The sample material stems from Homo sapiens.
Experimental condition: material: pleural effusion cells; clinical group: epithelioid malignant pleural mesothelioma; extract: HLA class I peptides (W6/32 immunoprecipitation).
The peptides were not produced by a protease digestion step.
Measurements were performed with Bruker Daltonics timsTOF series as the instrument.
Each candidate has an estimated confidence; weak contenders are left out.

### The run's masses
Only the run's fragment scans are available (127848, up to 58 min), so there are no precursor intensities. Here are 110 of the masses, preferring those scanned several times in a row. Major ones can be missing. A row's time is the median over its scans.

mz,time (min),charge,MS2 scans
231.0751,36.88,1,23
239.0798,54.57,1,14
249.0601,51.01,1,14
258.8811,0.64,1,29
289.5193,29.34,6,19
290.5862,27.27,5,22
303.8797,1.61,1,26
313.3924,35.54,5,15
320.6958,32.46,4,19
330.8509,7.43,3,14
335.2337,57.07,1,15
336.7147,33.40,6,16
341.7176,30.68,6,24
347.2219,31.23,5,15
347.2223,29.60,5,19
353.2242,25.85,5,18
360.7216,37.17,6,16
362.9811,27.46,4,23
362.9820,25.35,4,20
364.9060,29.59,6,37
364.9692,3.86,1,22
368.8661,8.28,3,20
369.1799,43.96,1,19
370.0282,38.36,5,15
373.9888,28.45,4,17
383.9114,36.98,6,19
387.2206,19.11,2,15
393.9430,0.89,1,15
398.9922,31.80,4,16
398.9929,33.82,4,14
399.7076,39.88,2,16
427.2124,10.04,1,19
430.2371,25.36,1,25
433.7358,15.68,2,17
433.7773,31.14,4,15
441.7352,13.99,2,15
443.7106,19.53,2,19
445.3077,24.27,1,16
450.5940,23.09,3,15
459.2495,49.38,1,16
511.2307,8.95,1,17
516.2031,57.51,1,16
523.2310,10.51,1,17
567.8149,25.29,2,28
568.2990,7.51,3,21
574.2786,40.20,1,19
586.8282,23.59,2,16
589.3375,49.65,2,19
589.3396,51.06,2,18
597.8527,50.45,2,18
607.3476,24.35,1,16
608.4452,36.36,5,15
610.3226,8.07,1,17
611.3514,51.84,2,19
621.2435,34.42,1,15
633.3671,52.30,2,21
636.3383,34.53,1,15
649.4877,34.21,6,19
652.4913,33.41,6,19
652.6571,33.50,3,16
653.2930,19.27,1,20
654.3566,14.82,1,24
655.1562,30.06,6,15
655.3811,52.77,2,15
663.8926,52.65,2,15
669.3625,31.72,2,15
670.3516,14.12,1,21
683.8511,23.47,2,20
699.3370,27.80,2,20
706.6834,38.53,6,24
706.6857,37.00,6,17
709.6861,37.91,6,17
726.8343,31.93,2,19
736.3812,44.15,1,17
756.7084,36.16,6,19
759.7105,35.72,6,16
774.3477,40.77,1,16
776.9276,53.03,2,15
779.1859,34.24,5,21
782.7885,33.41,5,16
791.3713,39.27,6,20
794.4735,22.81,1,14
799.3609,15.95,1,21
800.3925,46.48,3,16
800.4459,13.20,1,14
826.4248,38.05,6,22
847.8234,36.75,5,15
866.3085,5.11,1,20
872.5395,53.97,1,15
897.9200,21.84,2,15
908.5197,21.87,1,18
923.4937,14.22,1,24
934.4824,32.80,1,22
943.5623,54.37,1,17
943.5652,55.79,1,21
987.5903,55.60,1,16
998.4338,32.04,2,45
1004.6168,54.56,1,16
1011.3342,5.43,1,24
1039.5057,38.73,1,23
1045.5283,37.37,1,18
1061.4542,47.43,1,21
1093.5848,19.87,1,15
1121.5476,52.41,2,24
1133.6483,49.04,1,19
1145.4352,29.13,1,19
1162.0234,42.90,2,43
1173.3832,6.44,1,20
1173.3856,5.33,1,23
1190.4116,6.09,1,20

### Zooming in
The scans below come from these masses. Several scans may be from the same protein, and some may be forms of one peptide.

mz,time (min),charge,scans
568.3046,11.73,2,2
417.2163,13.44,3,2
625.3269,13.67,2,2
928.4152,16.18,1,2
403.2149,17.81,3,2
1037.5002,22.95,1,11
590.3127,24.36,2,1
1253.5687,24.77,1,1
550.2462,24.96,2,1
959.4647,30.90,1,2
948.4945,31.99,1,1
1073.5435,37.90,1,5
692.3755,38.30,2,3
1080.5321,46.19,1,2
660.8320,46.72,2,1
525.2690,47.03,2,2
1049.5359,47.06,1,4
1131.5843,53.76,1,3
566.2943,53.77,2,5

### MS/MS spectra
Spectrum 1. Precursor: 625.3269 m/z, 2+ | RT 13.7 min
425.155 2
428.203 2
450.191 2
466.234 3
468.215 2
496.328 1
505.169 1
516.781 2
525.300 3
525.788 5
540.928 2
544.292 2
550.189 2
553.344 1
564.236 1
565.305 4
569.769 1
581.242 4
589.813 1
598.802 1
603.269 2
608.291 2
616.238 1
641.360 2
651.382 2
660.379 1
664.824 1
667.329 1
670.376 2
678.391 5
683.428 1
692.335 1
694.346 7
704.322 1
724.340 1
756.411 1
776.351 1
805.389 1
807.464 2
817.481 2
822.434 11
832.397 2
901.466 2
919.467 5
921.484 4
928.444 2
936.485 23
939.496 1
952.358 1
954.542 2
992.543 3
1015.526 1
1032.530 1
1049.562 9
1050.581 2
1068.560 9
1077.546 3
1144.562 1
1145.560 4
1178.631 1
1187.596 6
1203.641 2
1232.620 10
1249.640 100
Peptide matches: {"AELNKLRQDY": "99%"}
Peak annotations: 425.155 (y3); 428.203 (b4); 516.781 (y8-NH3++); 525.300 (y8++); 525.788 (b9-H2O++); 564.236 (y4-NH3); 581.242 (y4); 589.813 (y9++); 651.382 (b6-H2O); 694.346 (y5); 805.389 (y6-NH3); 807.464 (b7-H2O); 822.434 (y6); 919.467 (y7-NH3); 936.485 (y7); 1032.530 (y8-NH3); 1049.562 (y8); 1050.581 (b9-H2O); 1068.560 (b9); 1178.631 (y9); 1249.640 (parent)
Probable second peptide in the scan: EEADKLVRQY (2+, m/z 625.82): 466.234 (y3); 565.305 (y4); 678.391 (y5); 992.543 (y8)

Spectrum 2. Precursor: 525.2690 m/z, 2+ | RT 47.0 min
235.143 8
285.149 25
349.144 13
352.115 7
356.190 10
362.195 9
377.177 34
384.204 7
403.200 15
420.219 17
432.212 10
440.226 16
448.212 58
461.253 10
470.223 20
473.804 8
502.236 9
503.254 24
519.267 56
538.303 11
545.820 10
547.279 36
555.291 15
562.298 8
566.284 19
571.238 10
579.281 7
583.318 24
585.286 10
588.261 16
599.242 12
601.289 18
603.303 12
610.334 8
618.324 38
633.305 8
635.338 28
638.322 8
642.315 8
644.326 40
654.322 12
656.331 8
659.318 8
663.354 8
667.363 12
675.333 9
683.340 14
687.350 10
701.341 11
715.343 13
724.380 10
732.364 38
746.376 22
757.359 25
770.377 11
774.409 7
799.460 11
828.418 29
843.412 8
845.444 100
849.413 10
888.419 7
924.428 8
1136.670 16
Peptide matches: {"VYNAVANLW": "99%"}
Peak annotations: 235.143 (a2); 285.149 (int NAV); 349.144 (int YNA); 356.190 (int NAVA); 377.177 (b3); 420.219 (a4); 432.212 (y3); 448.212 (b4); 503.254 (y4); 547.279 (b5); 585.286 (y5-NH3); 601.289 (b6-NH3); 618.324 (b6); 656.331 (y6-NH3); 715.343 (b7-NH3); 732.364 (b7); 770.377 (y7-NH3); 828.418 (b8-NH3); 845.444 (b8)

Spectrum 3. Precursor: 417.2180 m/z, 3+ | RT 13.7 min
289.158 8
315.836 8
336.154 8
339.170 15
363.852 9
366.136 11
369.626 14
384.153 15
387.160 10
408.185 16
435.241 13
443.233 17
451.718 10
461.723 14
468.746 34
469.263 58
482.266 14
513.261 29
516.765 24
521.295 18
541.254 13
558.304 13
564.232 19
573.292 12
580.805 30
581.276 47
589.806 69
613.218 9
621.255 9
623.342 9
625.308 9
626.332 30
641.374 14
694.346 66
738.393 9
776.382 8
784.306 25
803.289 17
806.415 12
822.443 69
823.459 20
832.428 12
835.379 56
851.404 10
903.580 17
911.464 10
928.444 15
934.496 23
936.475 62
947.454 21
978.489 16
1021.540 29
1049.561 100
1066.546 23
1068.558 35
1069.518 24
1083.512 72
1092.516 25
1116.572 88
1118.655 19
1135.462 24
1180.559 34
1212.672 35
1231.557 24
Same neutral mass as scan 1, at another charge and at about the same time. Recurring here: that scan's b9, y5, y6, y7, y8 and y9++.
Peptide matches: {"AELNKLRQDY": "99%"}
Peak annotations: 339.170 (y5-NH3++); 468.746 (y7++); 516.765 (y8-NH3++); 564.232 (y4-NH3); 580.805 (y9-H2O++); 581.276 (y4); 589.806 (y9++); 694.346 (y5); 822.443 (y6); 823.459 (y6 isotope); 936.475 (y7); 1049.561 (y8); 1068.558 (b9)

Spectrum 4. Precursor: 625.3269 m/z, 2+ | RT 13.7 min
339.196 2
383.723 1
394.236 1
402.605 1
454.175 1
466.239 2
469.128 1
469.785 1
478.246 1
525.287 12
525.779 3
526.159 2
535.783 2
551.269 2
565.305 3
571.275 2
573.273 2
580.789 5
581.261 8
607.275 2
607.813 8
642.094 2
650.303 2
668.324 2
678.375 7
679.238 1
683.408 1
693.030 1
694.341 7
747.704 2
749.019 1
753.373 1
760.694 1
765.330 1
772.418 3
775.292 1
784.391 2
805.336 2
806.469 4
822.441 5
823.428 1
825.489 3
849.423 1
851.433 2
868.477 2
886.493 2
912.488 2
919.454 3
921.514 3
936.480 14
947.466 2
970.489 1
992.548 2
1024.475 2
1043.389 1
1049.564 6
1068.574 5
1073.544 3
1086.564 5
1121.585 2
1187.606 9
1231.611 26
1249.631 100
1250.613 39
Same precursor as scan 1 and at about the same time. Recurring here: that scan's b9, y5, y6, y7, y8 and y8++.
Peptide matches: {"AELNKLRQDY": "99%"}
Peak annotations: 525.287 (y8++); 525.779 (b9-H2O++); 581.261 (y4); 694.341 (y5); 822.441 (y6); 825.489 (b7); 919.454 (y7-NH3); 936.480 (y7); 1049.564 (y8); 1068.574 (b9); 1249.631 (parent)
Probable second peptide in the scan: EEADKLVRQY (2+, m/z 625.82): 466.239 (y3); 565.305 (y4); 921.514 (y7); 992.548 (y8); 1121.585 (y9)

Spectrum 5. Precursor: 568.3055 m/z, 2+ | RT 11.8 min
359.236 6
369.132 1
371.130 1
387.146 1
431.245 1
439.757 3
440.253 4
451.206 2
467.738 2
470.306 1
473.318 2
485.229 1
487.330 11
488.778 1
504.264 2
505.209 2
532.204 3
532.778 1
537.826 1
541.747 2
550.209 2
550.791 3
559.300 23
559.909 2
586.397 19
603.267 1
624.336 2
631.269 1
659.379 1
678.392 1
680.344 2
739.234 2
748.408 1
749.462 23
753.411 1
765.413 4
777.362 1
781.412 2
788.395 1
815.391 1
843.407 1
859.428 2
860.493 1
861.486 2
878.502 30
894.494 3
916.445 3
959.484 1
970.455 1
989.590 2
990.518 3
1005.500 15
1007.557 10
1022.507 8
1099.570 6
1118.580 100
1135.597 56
Peptide matches: {"QEEYVKRAL": "99%"}
Peak annotations: 359.236 (y3); 369.132 (b3-H2O); 387.146 (b3); 431.245 (y7-NH3++); 439.757 (y7++); 470.306 (y4-NH3); 487.330 (y4); 532.204 (b4-H2O); 550.209 (b4); 559.300 (parent-H2O++); 586.397 (y5); 631.269 (b5-H2O); 749.462 (y6); 777.362 (b6); 860.493 (y7-H2O); 861.486 (y7-NH3); 878.502 (y7); 916.445 (b7-NH3); 990.518 (y8-NH3); 1007.557 (y8); 1135.597 (parent)

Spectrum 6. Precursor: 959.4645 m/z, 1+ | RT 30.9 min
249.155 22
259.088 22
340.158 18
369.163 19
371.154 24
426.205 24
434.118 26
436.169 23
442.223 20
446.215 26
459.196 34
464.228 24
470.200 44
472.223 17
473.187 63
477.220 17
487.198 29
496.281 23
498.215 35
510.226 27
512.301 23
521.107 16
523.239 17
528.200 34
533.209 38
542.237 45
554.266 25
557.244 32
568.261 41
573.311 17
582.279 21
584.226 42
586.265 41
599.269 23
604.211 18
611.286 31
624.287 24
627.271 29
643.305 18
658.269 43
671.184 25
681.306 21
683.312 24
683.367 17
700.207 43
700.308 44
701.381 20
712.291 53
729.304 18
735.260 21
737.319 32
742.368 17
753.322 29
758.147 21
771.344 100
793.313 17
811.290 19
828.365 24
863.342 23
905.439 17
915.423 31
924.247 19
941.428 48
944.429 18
Peptide matches: {"EEVDLNAGL": "95%"}
Peak annotations: 259.088 (b2); 442.223 (int VDLN); 473.187 (b4); 568.261 (b5-H2O); 586.265 (b5); 683.367 (y7-H2O); 700.308 (b6); 701.381 (y7); 771.344 (b7); 828.365 (b8)

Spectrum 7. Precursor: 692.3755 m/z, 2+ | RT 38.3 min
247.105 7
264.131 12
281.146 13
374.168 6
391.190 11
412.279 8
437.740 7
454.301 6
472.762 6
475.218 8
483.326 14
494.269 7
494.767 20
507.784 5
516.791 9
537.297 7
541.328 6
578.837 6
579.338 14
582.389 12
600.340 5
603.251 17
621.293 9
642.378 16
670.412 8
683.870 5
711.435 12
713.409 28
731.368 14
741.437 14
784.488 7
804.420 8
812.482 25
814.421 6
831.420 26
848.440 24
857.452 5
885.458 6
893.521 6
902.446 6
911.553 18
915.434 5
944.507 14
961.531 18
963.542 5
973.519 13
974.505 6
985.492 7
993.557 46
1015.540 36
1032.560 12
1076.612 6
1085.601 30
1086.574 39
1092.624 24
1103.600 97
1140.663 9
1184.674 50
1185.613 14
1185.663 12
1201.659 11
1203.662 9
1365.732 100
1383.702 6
Peptide matches: {"QYVTEKVLAAVY": "99%"}
Peak annotations: 264.131 (a2); 281.146 (y2); 374.168 (b3-NH3); 391.190 (b3); 437.740 (y8-H2O++); 472.762 (b8-NH3++); 475.218 (b4-NH3); 507.784 (b9-H2O++); 516.791 (b9++); 621.293 (b5); 683.870 (parent-NH3++); 731.368 (b6-H2O); 831.420 (b7-NH3); 848.440 (b7); 944.507 (b8-NH3); 961.531 (b8); 993.557 (y9); 1015.540 (b9-NH3); 1032.560 (b9); 1085.601 (b10-H2O); 1086.574 (b10-NH3); 1092.624 (y10); 1103.600 (b10); 1184.674 (b11-H2O); 1185.663 (b11-NH3)

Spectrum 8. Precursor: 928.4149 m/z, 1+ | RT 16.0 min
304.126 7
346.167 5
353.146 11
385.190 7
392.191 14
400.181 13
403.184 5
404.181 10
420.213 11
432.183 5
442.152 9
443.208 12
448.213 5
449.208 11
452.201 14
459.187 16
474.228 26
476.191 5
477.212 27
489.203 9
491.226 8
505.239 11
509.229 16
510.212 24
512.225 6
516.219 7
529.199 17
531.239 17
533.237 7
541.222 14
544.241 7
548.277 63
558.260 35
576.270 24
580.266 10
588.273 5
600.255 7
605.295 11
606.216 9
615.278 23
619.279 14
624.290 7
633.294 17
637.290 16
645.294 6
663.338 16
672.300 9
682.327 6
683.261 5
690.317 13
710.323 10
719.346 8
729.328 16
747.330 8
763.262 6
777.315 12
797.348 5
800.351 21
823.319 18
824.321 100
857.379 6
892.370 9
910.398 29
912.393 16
Peptide matches: {"AGYGAGVGGGY": "99%"}
Peak annotations: 353.146 (y4); 449.208 (a6); 452.201 (y5); 459.187 (b6-H2O); 477.212 (b6); 509.229 (y6); 548.277 (a7); 558.260 (b7-H2O); 576.270 (b7); 580.266 (y7); 605.295 (a8); 615.278 (b8-H2O); 633.294 (b8); 637.290 (y8); 672.300 (b9-H2O); 690.317 (b9); 719.346 (a10); 729.328 (b10-H2O); 747.330 (b10); 800.351 (y9); 857.379 (y10); 910.398 (parent-H2O)

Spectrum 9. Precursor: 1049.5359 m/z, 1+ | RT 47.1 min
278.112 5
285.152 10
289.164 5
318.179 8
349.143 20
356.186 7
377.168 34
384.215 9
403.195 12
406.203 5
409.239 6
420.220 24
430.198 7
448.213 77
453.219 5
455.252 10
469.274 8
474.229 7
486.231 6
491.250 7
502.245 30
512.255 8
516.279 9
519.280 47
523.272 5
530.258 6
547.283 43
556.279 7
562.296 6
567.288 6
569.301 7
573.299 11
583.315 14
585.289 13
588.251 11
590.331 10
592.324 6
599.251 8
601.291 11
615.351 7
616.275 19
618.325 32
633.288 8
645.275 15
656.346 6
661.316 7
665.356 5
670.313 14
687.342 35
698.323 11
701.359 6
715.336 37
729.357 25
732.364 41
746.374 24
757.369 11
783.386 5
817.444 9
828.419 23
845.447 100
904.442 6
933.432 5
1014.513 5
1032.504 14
The same neutral mass as scan 2, at another charge and at about the same time. Shared peaks include scan 2's b4, b5, b6, b7 and b8.
Peptide matches: {"VYNAVANLW": "99%"}
Peak annotations: 278.112 (int YN); 285.152 (int NAV); 318.179 (y2); 349.143 (int YNA); 356.186 (int NAVA); 420.220 (a4); 448.213 (b4); 486.231 (y4-NH3); 530.258 (b5-NH3); 547.283 (b5); 590.331 (a6); 601.291 (b6-NH3); 618.325 (b6); 715.336 (b7-NH3); 732.364 (b7); 817.444 (a8); 828.419 (b8-NH3); 845.447 (b8); 933.432 (y8-NH3); 1032.504 (parent-NH3)

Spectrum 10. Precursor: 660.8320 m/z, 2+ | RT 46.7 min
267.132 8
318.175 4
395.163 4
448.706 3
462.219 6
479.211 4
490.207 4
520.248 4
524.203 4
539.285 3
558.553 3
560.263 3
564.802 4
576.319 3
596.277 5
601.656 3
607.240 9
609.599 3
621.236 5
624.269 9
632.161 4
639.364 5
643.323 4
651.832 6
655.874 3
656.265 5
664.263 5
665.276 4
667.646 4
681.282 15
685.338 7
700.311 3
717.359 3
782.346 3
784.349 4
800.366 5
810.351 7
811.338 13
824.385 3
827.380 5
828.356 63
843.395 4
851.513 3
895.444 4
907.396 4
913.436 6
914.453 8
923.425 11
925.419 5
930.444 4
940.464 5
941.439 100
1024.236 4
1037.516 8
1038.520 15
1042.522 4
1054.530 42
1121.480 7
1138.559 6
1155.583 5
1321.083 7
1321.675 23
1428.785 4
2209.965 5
Peptide matches: {"QEHTQGFIITF": "99%"}
Peak annotations: 267.132 (y2); 318.175 (int GFI); 395.163 (b3); 462.219 (b8-H2O++); 596.277 (a5); 607.240 (b5-NH3); 624.269 (b5); 664.263 (b6-NH3); 665.276 (b6-NH3 isotope); 681.282 (b6); 800.366 (a7); 810.351 (b7-H2O); 811.338 (b7-NH3); 828.356 (b7); 913.436 (a8); 923.425 (b8-H2O); 941.439 (b8); 1054.530 (b9); 1155.583 (b10)

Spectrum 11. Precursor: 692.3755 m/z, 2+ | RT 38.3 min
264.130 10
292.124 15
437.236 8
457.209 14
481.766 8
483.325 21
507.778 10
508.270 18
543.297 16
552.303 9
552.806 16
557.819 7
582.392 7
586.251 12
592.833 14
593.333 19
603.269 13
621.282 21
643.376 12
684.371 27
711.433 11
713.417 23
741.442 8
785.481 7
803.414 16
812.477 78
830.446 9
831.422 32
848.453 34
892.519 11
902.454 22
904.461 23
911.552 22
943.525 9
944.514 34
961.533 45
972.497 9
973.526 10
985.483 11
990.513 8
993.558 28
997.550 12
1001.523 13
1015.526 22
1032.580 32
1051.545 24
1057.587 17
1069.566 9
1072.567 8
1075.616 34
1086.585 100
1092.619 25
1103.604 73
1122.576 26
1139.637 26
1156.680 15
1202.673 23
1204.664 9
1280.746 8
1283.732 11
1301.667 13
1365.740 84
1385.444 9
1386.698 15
Same precursor as scan 7 and at about the same time. The peaks in common include scan 7's b5, b7, b8, b9, b10, y9 and y10.
Peptide matches: {"QYVTEKVLAAVY": "99%"}
Peak annotations: 264.130 (a2); 292.124 (b2); 507.778 (b9-H2O++); 508.270 (b9-NH3++); 543.297 (b10-H2O++); 552.303 (b10++); 592.833 (b11-H2O++); 593.333 (b11-NH3++); 603.269 (b5-H2O); 621.282 (b5); 830.446 (b7-H2O); 831.422 (b7-NH3); 848.453 (b7); 892.519 (y8); 943.525 (b8-H2O); 944.514 (b8-NH3); 961.533 (b8); 993.558 (y9); 1015.526 (b9-NH3); 1032.580 (b9); 1075.616 (y10-NH3); 1086.585 (b10-NH3); 1092.619 (y10); 1103.604 (b10); 1202.673 (b11)

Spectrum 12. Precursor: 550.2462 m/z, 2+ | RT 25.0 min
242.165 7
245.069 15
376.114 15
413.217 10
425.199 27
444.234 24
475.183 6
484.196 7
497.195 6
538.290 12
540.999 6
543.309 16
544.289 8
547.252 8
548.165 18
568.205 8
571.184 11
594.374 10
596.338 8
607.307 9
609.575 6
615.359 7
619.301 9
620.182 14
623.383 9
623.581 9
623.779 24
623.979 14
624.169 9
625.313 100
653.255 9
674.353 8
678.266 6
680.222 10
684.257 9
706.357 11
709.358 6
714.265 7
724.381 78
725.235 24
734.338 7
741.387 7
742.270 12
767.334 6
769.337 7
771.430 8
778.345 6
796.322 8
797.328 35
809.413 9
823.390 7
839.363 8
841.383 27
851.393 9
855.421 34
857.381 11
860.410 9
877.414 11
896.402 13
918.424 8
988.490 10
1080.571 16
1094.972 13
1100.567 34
Peptide matches: {"DEMVSLKDY": "99%"}
Peak annotations: 376.114 (b3); 425.199 (y3); 475.183 (b4); 607.307 (y5-H2O); 625.313 (y5); 724.381 (y6); 855.421 (y7); 918.424 (b8)

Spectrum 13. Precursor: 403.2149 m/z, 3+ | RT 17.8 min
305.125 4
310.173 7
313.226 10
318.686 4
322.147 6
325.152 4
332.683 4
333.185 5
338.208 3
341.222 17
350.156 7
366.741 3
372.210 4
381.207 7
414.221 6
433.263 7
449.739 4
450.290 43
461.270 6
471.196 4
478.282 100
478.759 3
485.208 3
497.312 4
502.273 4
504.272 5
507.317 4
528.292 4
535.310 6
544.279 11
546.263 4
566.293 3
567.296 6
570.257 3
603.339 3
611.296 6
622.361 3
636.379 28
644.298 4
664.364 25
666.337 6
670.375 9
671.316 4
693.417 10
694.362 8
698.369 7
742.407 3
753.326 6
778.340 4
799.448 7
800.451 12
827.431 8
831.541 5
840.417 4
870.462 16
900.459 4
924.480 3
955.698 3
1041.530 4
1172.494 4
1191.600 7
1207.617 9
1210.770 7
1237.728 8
Peptide matches: {"RALHWYAKY": "99%"}
Peak annotations: 310.173 (y2); 313.226 (a3); 332.683 (b5++); 341.222 (b3); 381.207 (y3); 414.221 (b6++); 449.739 (b7++); 450.290 (a4); 461.270 (b4-NH3); 478.282 (b4); 544.279 (y4); 664.364 (b5); 827.431 (b6); 1207.617 (parent)

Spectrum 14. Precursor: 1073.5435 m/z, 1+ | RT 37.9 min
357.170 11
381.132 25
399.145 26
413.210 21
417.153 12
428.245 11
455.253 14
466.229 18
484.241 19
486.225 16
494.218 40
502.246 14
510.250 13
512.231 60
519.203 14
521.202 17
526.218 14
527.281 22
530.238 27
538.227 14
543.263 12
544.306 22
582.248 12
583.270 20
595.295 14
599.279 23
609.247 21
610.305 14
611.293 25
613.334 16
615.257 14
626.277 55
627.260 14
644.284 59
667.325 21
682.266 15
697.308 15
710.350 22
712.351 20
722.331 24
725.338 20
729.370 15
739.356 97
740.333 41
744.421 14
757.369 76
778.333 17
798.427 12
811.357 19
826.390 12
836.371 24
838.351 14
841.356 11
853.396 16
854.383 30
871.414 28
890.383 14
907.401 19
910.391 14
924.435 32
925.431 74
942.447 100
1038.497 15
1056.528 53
Peptide matches: {"EEASINLNAI": "90%", "EDATLNLNAI": "5%"}
More than one peptide fits the precursor and some of the fragments.
Peak annotations for the leading candidate: 413.210 (int NLNA); 428.245 (int SINL); 455.253 (int INLN); 502.246 (a5); 512.231 (b5-H2O); 527.281 (y5-NH3); 530.238 (b5); 544.306 (y5); 626.277 (b6-H2O); 627.260 (b6-NH3); 644.284 (b6); 729.370 (a7); 739.356 (b7-H2O); 744.421 (y7); 757.369 (b7); 798.427 (y8-NH3); 853.396 (b8-H2O); 854.383 (b8-NH3); 871.414 (b8); 924.435 (b9-H2O); 942.447 (b9)

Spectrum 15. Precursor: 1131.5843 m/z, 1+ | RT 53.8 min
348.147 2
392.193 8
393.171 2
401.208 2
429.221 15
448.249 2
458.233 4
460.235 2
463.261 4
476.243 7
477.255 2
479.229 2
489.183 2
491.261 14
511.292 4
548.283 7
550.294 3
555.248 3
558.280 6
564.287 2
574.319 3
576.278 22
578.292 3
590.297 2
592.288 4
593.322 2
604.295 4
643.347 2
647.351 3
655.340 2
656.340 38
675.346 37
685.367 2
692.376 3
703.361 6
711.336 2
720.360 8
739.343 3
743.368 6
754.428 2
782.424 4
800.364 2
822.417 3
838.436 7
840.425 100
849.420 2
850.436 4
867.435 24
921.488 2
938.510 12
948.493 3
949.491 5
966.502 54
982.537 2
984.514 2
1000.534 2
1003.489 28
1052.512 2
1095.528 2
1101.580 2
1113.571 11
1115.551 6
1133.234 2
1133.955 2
Peptide matches: {"KYPSPFFVF": "99%"}
Peak annotations: 348.147 (int YPS); 392.193 (int PFF); 448.249 (a4); 458.233 (b4-H2O); 476.243 (b4); 479.229 (int SPFF); 491.261 (int PFFV); 576.278 (int PSPFF); 656.340 (y5); 675.346 (int PSPFFV); 692.376 (a6); 720.360 (b6); 743.368 (y6); 822.417 (y7-H2O); 840.425 (y7); 849.420 (b7-H2O); 867.435 (b7); 938.510 (a8); 948.493 (b8-H2O); 966.502 (b8); 1003.489 (y8); 1113.571 (parent-H2O)

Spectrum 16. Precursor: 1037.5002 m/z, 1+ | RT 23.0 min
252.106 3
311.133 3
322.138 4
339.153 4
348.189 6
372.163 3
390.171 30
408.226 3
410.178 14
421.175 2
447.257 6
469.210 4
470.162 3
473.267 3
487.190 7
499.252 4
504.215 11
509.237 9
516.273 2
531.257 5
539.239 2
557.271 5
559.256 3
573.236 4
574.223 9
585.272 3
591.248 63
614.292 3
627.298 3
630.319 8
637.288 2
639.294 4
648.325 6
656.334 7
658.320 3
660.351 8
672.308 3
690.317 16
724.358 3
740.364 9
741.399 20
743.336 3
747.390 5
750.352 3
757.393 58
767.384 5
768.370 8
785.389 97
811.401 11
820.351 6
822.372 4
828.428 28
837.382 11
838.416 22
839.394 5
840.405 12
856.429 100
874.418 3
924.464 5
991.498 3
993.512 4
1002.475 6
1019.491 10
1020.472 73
Peptide matches: {"SLFVSNHAY": "99%"}
Peak annotations: 252.106 (int NH); 348.189 (b3); 372.163 (y3-H2O); 390.171 (y3); 410.178 (int SNHA); 447.257 (b4); 487.190 (y4-NH3); 504.215 (y4); 516.273 (b5-H2O); 573.236 (y5-H2O); 574.223 (y5-NH3); 591.248 (y5); 630.319 (b6-H2O); 648.325 (b6); 672.308 (y6-H2O); 690.317 (y6); 757.393 (a7); 767.384 (b7-H2O); 768.370 (b7-NH3); 785.389 (b7); 820.351 (y7-NH3); 828.428 (a8); 837.382 (y7); 838.416 (b8-H2O); 839.394 (b8-NH3); 856.429 (b8); 1019.491 (parent-H2O); 1020.472 (parent-NH3)

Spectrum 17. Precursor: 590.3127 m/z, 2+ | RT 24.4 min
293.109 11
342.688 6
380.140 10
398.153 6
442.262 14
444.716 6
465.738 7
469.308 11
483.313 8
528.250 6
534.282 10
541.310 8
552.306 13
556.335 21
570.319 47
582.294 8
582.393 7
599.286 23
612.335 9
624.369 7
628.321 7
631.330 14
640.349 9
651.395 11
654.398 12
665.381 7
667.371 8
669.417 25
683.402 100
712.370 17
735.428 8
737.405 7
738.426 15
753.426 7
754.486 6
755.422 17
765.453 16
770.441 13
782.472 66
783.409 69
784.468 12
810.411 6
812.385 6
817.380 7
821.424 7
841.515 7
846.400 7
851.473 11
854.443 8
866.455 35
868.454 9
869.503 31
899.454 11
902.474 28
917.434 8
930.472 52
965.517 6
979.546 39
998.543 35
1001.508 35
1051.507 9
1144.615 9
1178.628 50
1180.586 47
Peptide matches: {"AEIKQIVSEY": "99%"}
Peak annotations: 293.109 (y2-H2O); 380.140 (y3-H2O); 398.153 (y3); 442.262 (b4); 469.308 (int KQIV); 552.306 (b5-H2O); 570.319 (b5); 683.402 (b6); 754.486 (a7); 782.472 (b7); 841.515 (a8); 866.455 (y7); 869.503 (b8); 979.546 (y8); 998.543 (b9)

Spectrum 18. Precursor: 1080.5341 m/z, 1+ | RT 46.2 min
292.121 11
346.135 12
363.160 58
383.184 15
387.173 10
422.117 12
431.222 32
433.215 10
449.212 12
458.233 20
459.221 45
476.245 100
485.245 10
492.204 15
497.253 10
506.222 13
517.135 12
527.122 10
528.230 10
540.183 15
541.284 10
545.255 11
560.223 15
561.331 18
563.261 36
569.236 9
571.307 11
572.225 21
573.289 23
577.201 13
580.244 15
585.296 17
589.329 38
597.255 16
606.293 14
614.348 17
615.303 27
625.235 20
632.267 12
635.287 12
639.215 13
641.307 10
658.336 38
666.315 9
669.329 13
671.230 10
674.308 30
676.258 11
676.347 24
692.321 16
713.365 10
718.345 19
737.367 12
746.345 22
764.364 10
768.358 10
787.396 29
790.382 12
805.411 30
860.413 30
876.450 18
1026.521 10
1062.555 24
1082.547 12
Peptide matches: {"QYAIISEAW": "99%"}
Peak annotations: 292.121 (b2); 363.160 (b3); 458.233 (b4-H2O); 459.221 (b4-NH3); 476.245 (b4); 492.204 (y4); 561.331 (a5); 571.307 (b5-H2O); 589.329 (b5); 658.336 (b6-H2O); 676.347 (b6); 718.345 (y6); 787.396 (b7-H2O); 805.411 (b7); 876.450 (b8); 1062.555 (parent-H2O)

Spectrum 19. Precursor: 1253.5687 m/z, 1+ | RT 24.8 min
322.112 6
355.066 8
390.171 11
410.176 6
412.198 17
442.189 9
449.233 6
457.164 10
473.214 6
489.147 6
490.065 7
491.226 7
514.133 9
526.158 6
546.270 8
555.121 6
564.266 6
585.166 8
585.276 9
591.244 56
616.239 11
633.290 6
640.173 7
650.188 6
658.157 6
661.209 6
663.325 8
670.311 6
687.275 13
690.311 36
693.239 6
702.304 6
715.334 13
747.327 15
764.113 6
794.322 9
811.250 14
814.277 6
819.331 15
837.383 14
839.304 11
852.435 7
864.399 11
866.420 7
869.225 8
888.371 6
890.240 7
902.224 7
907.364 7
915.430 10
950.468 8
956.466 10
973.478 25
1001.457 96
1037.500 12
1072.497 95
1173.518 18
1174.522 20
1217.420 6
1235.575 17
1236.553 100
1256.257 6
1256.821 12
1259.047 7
Relative to scan 16, this peptide measures about 216.07 Da heavier. The peaks in common include that scan's y3, y5, y6 and y7. Shifted by that mass: that scan's b3 to 564.266 (b5 here), b4 to 663.325 (b6 here), b6 to 864.399 (b8 here), b7 to 1001.457 (b9 here), b8 to 1072.497 (b10 here).
Peptide matches: {"SESLFVSNHAY": "99%"}
Peak annotations: 390.171 (y3); 410.176 (int SNHA); 564.266 (b5); 591.244 (y5); 663.325 (b6); 690.311 (y6); 837.383 (y7); 864.399 (b8); 950.468 (y8); 1001.457 (b9); 1037.500 (y9); 1072.497 (b10); 1235.575 (parent-H2O); 1236.553 (parent-NH3)

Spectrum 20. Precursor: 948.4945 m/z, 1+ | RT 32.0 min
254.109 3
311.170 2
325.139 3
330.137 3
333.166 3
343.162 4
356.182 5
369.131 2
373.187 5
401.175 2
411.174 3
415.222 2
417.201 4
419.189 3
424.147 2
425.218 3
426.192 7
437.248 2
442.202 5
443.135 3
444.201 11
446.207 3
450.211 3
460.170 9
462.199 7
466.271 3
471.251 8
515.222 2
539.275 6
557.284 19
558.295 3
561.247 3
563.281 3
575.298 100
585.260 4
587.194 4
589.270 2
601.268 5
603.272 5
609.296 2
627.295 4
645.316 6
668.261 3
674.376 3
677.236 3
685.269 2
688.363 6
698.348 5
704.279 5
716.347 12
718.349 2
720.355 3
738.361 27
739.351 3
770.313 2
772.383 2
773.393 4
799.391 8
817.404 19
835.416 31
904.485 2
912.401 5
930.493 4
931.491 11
Peptide matches: {"LPYPSSATL": "99%"}
Peak annotations: 343.162 (int PSSA); 444.201 (int PSSAT); 471.251 (b4); 557.284 (y6-H2O); 558.295 (b5); 575.298 (y6); 603.272 (int PYPSSA); 627.295 (b6-H2O); 645.316 (b6); 688.363 (a7); 698.348 (b7-H2O); 716.347 (b7); 720.355 (y7-H2O); 738.361 (y7); 799.391 (b8-H2O); 817.404 (b8); 835.416 (y8); 930.493 (parent-H2O); 931.491 (parent-NH3)

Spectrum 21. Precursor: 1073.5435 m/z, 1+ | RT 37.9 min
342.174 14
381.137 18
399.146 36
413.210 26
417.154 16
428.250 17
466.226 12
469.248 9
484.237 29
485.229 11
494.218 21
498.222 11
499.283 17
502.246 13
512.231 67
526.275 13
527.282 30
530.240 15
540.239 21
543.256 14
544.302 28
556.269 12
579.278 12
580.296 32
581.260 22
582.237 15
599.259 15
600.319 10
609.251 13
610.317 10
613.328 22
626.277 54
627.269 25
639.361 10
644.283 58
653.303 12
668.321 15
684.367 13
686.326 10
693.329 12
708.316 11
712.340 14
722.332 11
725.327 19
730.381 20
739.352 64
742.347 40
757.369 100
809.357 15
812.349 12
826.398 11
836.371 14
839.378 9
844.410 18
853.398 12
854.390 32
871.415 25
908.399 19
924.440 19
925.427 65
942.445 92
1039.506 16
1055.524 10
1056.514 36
The same precursor as scan 14 and at about the same time. Shared peaks include scan 14's b5, b6, b7, b8, b9 and y5.
Peptide matches: {"EEASINLNAI": "70%", "EDATLNLNAI": "30%"}
More than one peptide fits the precursor and some of the fragments.
Peak annotations for the leading candidate: 342.174 (int NLN); 413.210 (int NLNA); 417.154 (b4); 428.250 (int SINL); 502.246 (a5); 512.231 (b5-H2O); 527.282 (y5-NH3); 530.240 (b5); 544.302 (y5); 626.277 (b6-H2O); 627.269 (b6-NH3); 644.283 (b6); 739.352 (b7-H2O); 757.369 (b7); 853.398 (b8-H2O); 854.390 (b8-NH3); 871.415 (b8); 924.440 (b9-H2O); 925.427 (b9-NH3); 942.445 (b9); 1055.524 (parent-H2O); 1056.514 (parent-NH3)

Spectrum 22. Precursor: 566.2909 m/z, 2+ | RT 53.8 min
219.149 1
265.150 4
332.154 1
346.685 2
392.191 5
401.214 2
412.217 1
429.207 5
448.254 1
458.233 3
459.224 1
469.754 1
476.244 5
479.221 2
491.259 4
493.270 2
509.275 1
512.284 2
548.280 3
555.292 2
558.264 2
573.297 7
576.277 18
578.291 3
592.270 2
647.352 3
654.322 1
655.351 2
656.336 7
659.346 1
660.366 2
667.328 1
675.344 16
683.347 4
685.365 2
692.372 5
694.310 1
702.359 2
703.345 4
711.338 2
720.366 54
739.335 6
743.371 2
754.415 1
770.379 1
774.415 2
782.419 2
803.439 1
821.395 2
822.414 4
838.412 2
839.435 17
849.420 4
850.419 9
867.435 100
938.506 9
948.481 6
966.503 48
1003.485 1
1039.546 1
The same neutral mass as scan 15, at another charge and at about the same time. The peaks in common include that scan's b4, b6, b7, b8, y5, y6 and y8.
Peptide matches: {"KYPSPFFVF": "99%"}
Peak annotations: 265.150 (y2); 332.154 (int SPF); 392.191 (int PFF); 412.217 (y3); 429.207 (int PSPF); 448.254 (a4); 458.233 (b4-H2O); 459.224 (b4-NH3); 476.244 (b4); 479.221 (int SPFF); 491.259 (int PFFV); 555.292 (b5-H2O); 573.297 (b5); 576.277 (int PSPFF); 656.336 (y5); 675.344 (int PSPFFV); 692.372 (a6); 702.359 (b6-H2O); 703.345 (b6-NH3); 720.366 (b6); 743.371 (y6); 822.414 (y7-H2O); 839.435 (a7); 849.420 (b7-H2O); 850.419 (b7-NH3); 867.435 (b7); 938.506 (a8); 948.481 (b8-H2O); 966.503 (b8); 1003.485 (y8)

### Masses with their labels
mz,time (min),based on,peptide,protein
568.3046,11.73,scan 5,QEEYVKRAL,ALDOA
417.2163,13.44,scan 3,AELNKLRQDY,KTN1
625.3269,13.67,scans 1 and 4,AELNKLRQDY,KTN1
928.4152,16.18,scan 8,AGYGAGVGGGY,DHX9
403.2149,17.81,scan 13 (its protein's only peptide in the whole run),RALHWYAKY,LRRC8C (rests on one peptide)
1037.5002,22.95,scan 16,SLFVSNHAY,ALDOA
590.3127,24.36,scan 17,AEIKQIVSEY,CCDC93
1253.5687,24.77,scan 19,SESLFVSNHAY,ALDOA
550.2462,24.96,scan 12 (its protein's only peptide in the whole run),DEMVSLKDY,HSP90AA1 (rests on one peptide)
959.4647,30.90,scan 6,EEVDLNAGL,DHX9
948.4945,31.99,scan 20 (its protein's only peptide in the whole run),LPYPSSATL,HIPK3 (rests on one peptide)
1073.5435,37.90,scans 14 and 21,EEASINLNAI,ALDOA
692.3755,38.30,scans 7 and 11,QYVTEKVLAAVY,ALDOA (or a close relative)
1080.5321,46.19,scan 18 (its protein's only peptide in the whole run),QYAIISEAW,CRYL1 (rests on one peptide)
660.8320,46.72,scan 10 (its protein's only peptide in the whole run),QEHTQGFIITF,RAD51C (rests on one peptide)
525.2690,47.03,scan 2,VYNAVANLW,SMPDL3A
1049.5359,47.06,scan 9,VYNAVANLW,SMPDL3A
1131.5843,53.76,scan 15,KYPSPFFVF,DHX9
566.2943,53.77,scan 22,KYPSPFFVF,DHX9

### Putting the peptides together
- Scans 5, 7, 11, 14, 16 and 19: 5 peptides of Fructose-bisphosphate aldolase A (ALDOA, P04075). These scans cover residues 203-214, 278-287, 325-333 and 354-364 of its 364 residues. 1 of the peptides could also come from a close relative. Scan 21 may belong here too.
- Scans 6, 8, 15 and 22: 3 peptides of ATP-dependent RNA helicase A (DHX9, Q08211). These scans cover residues 164-172, 1037-1045 and 1208-1218 of its 1270 residues.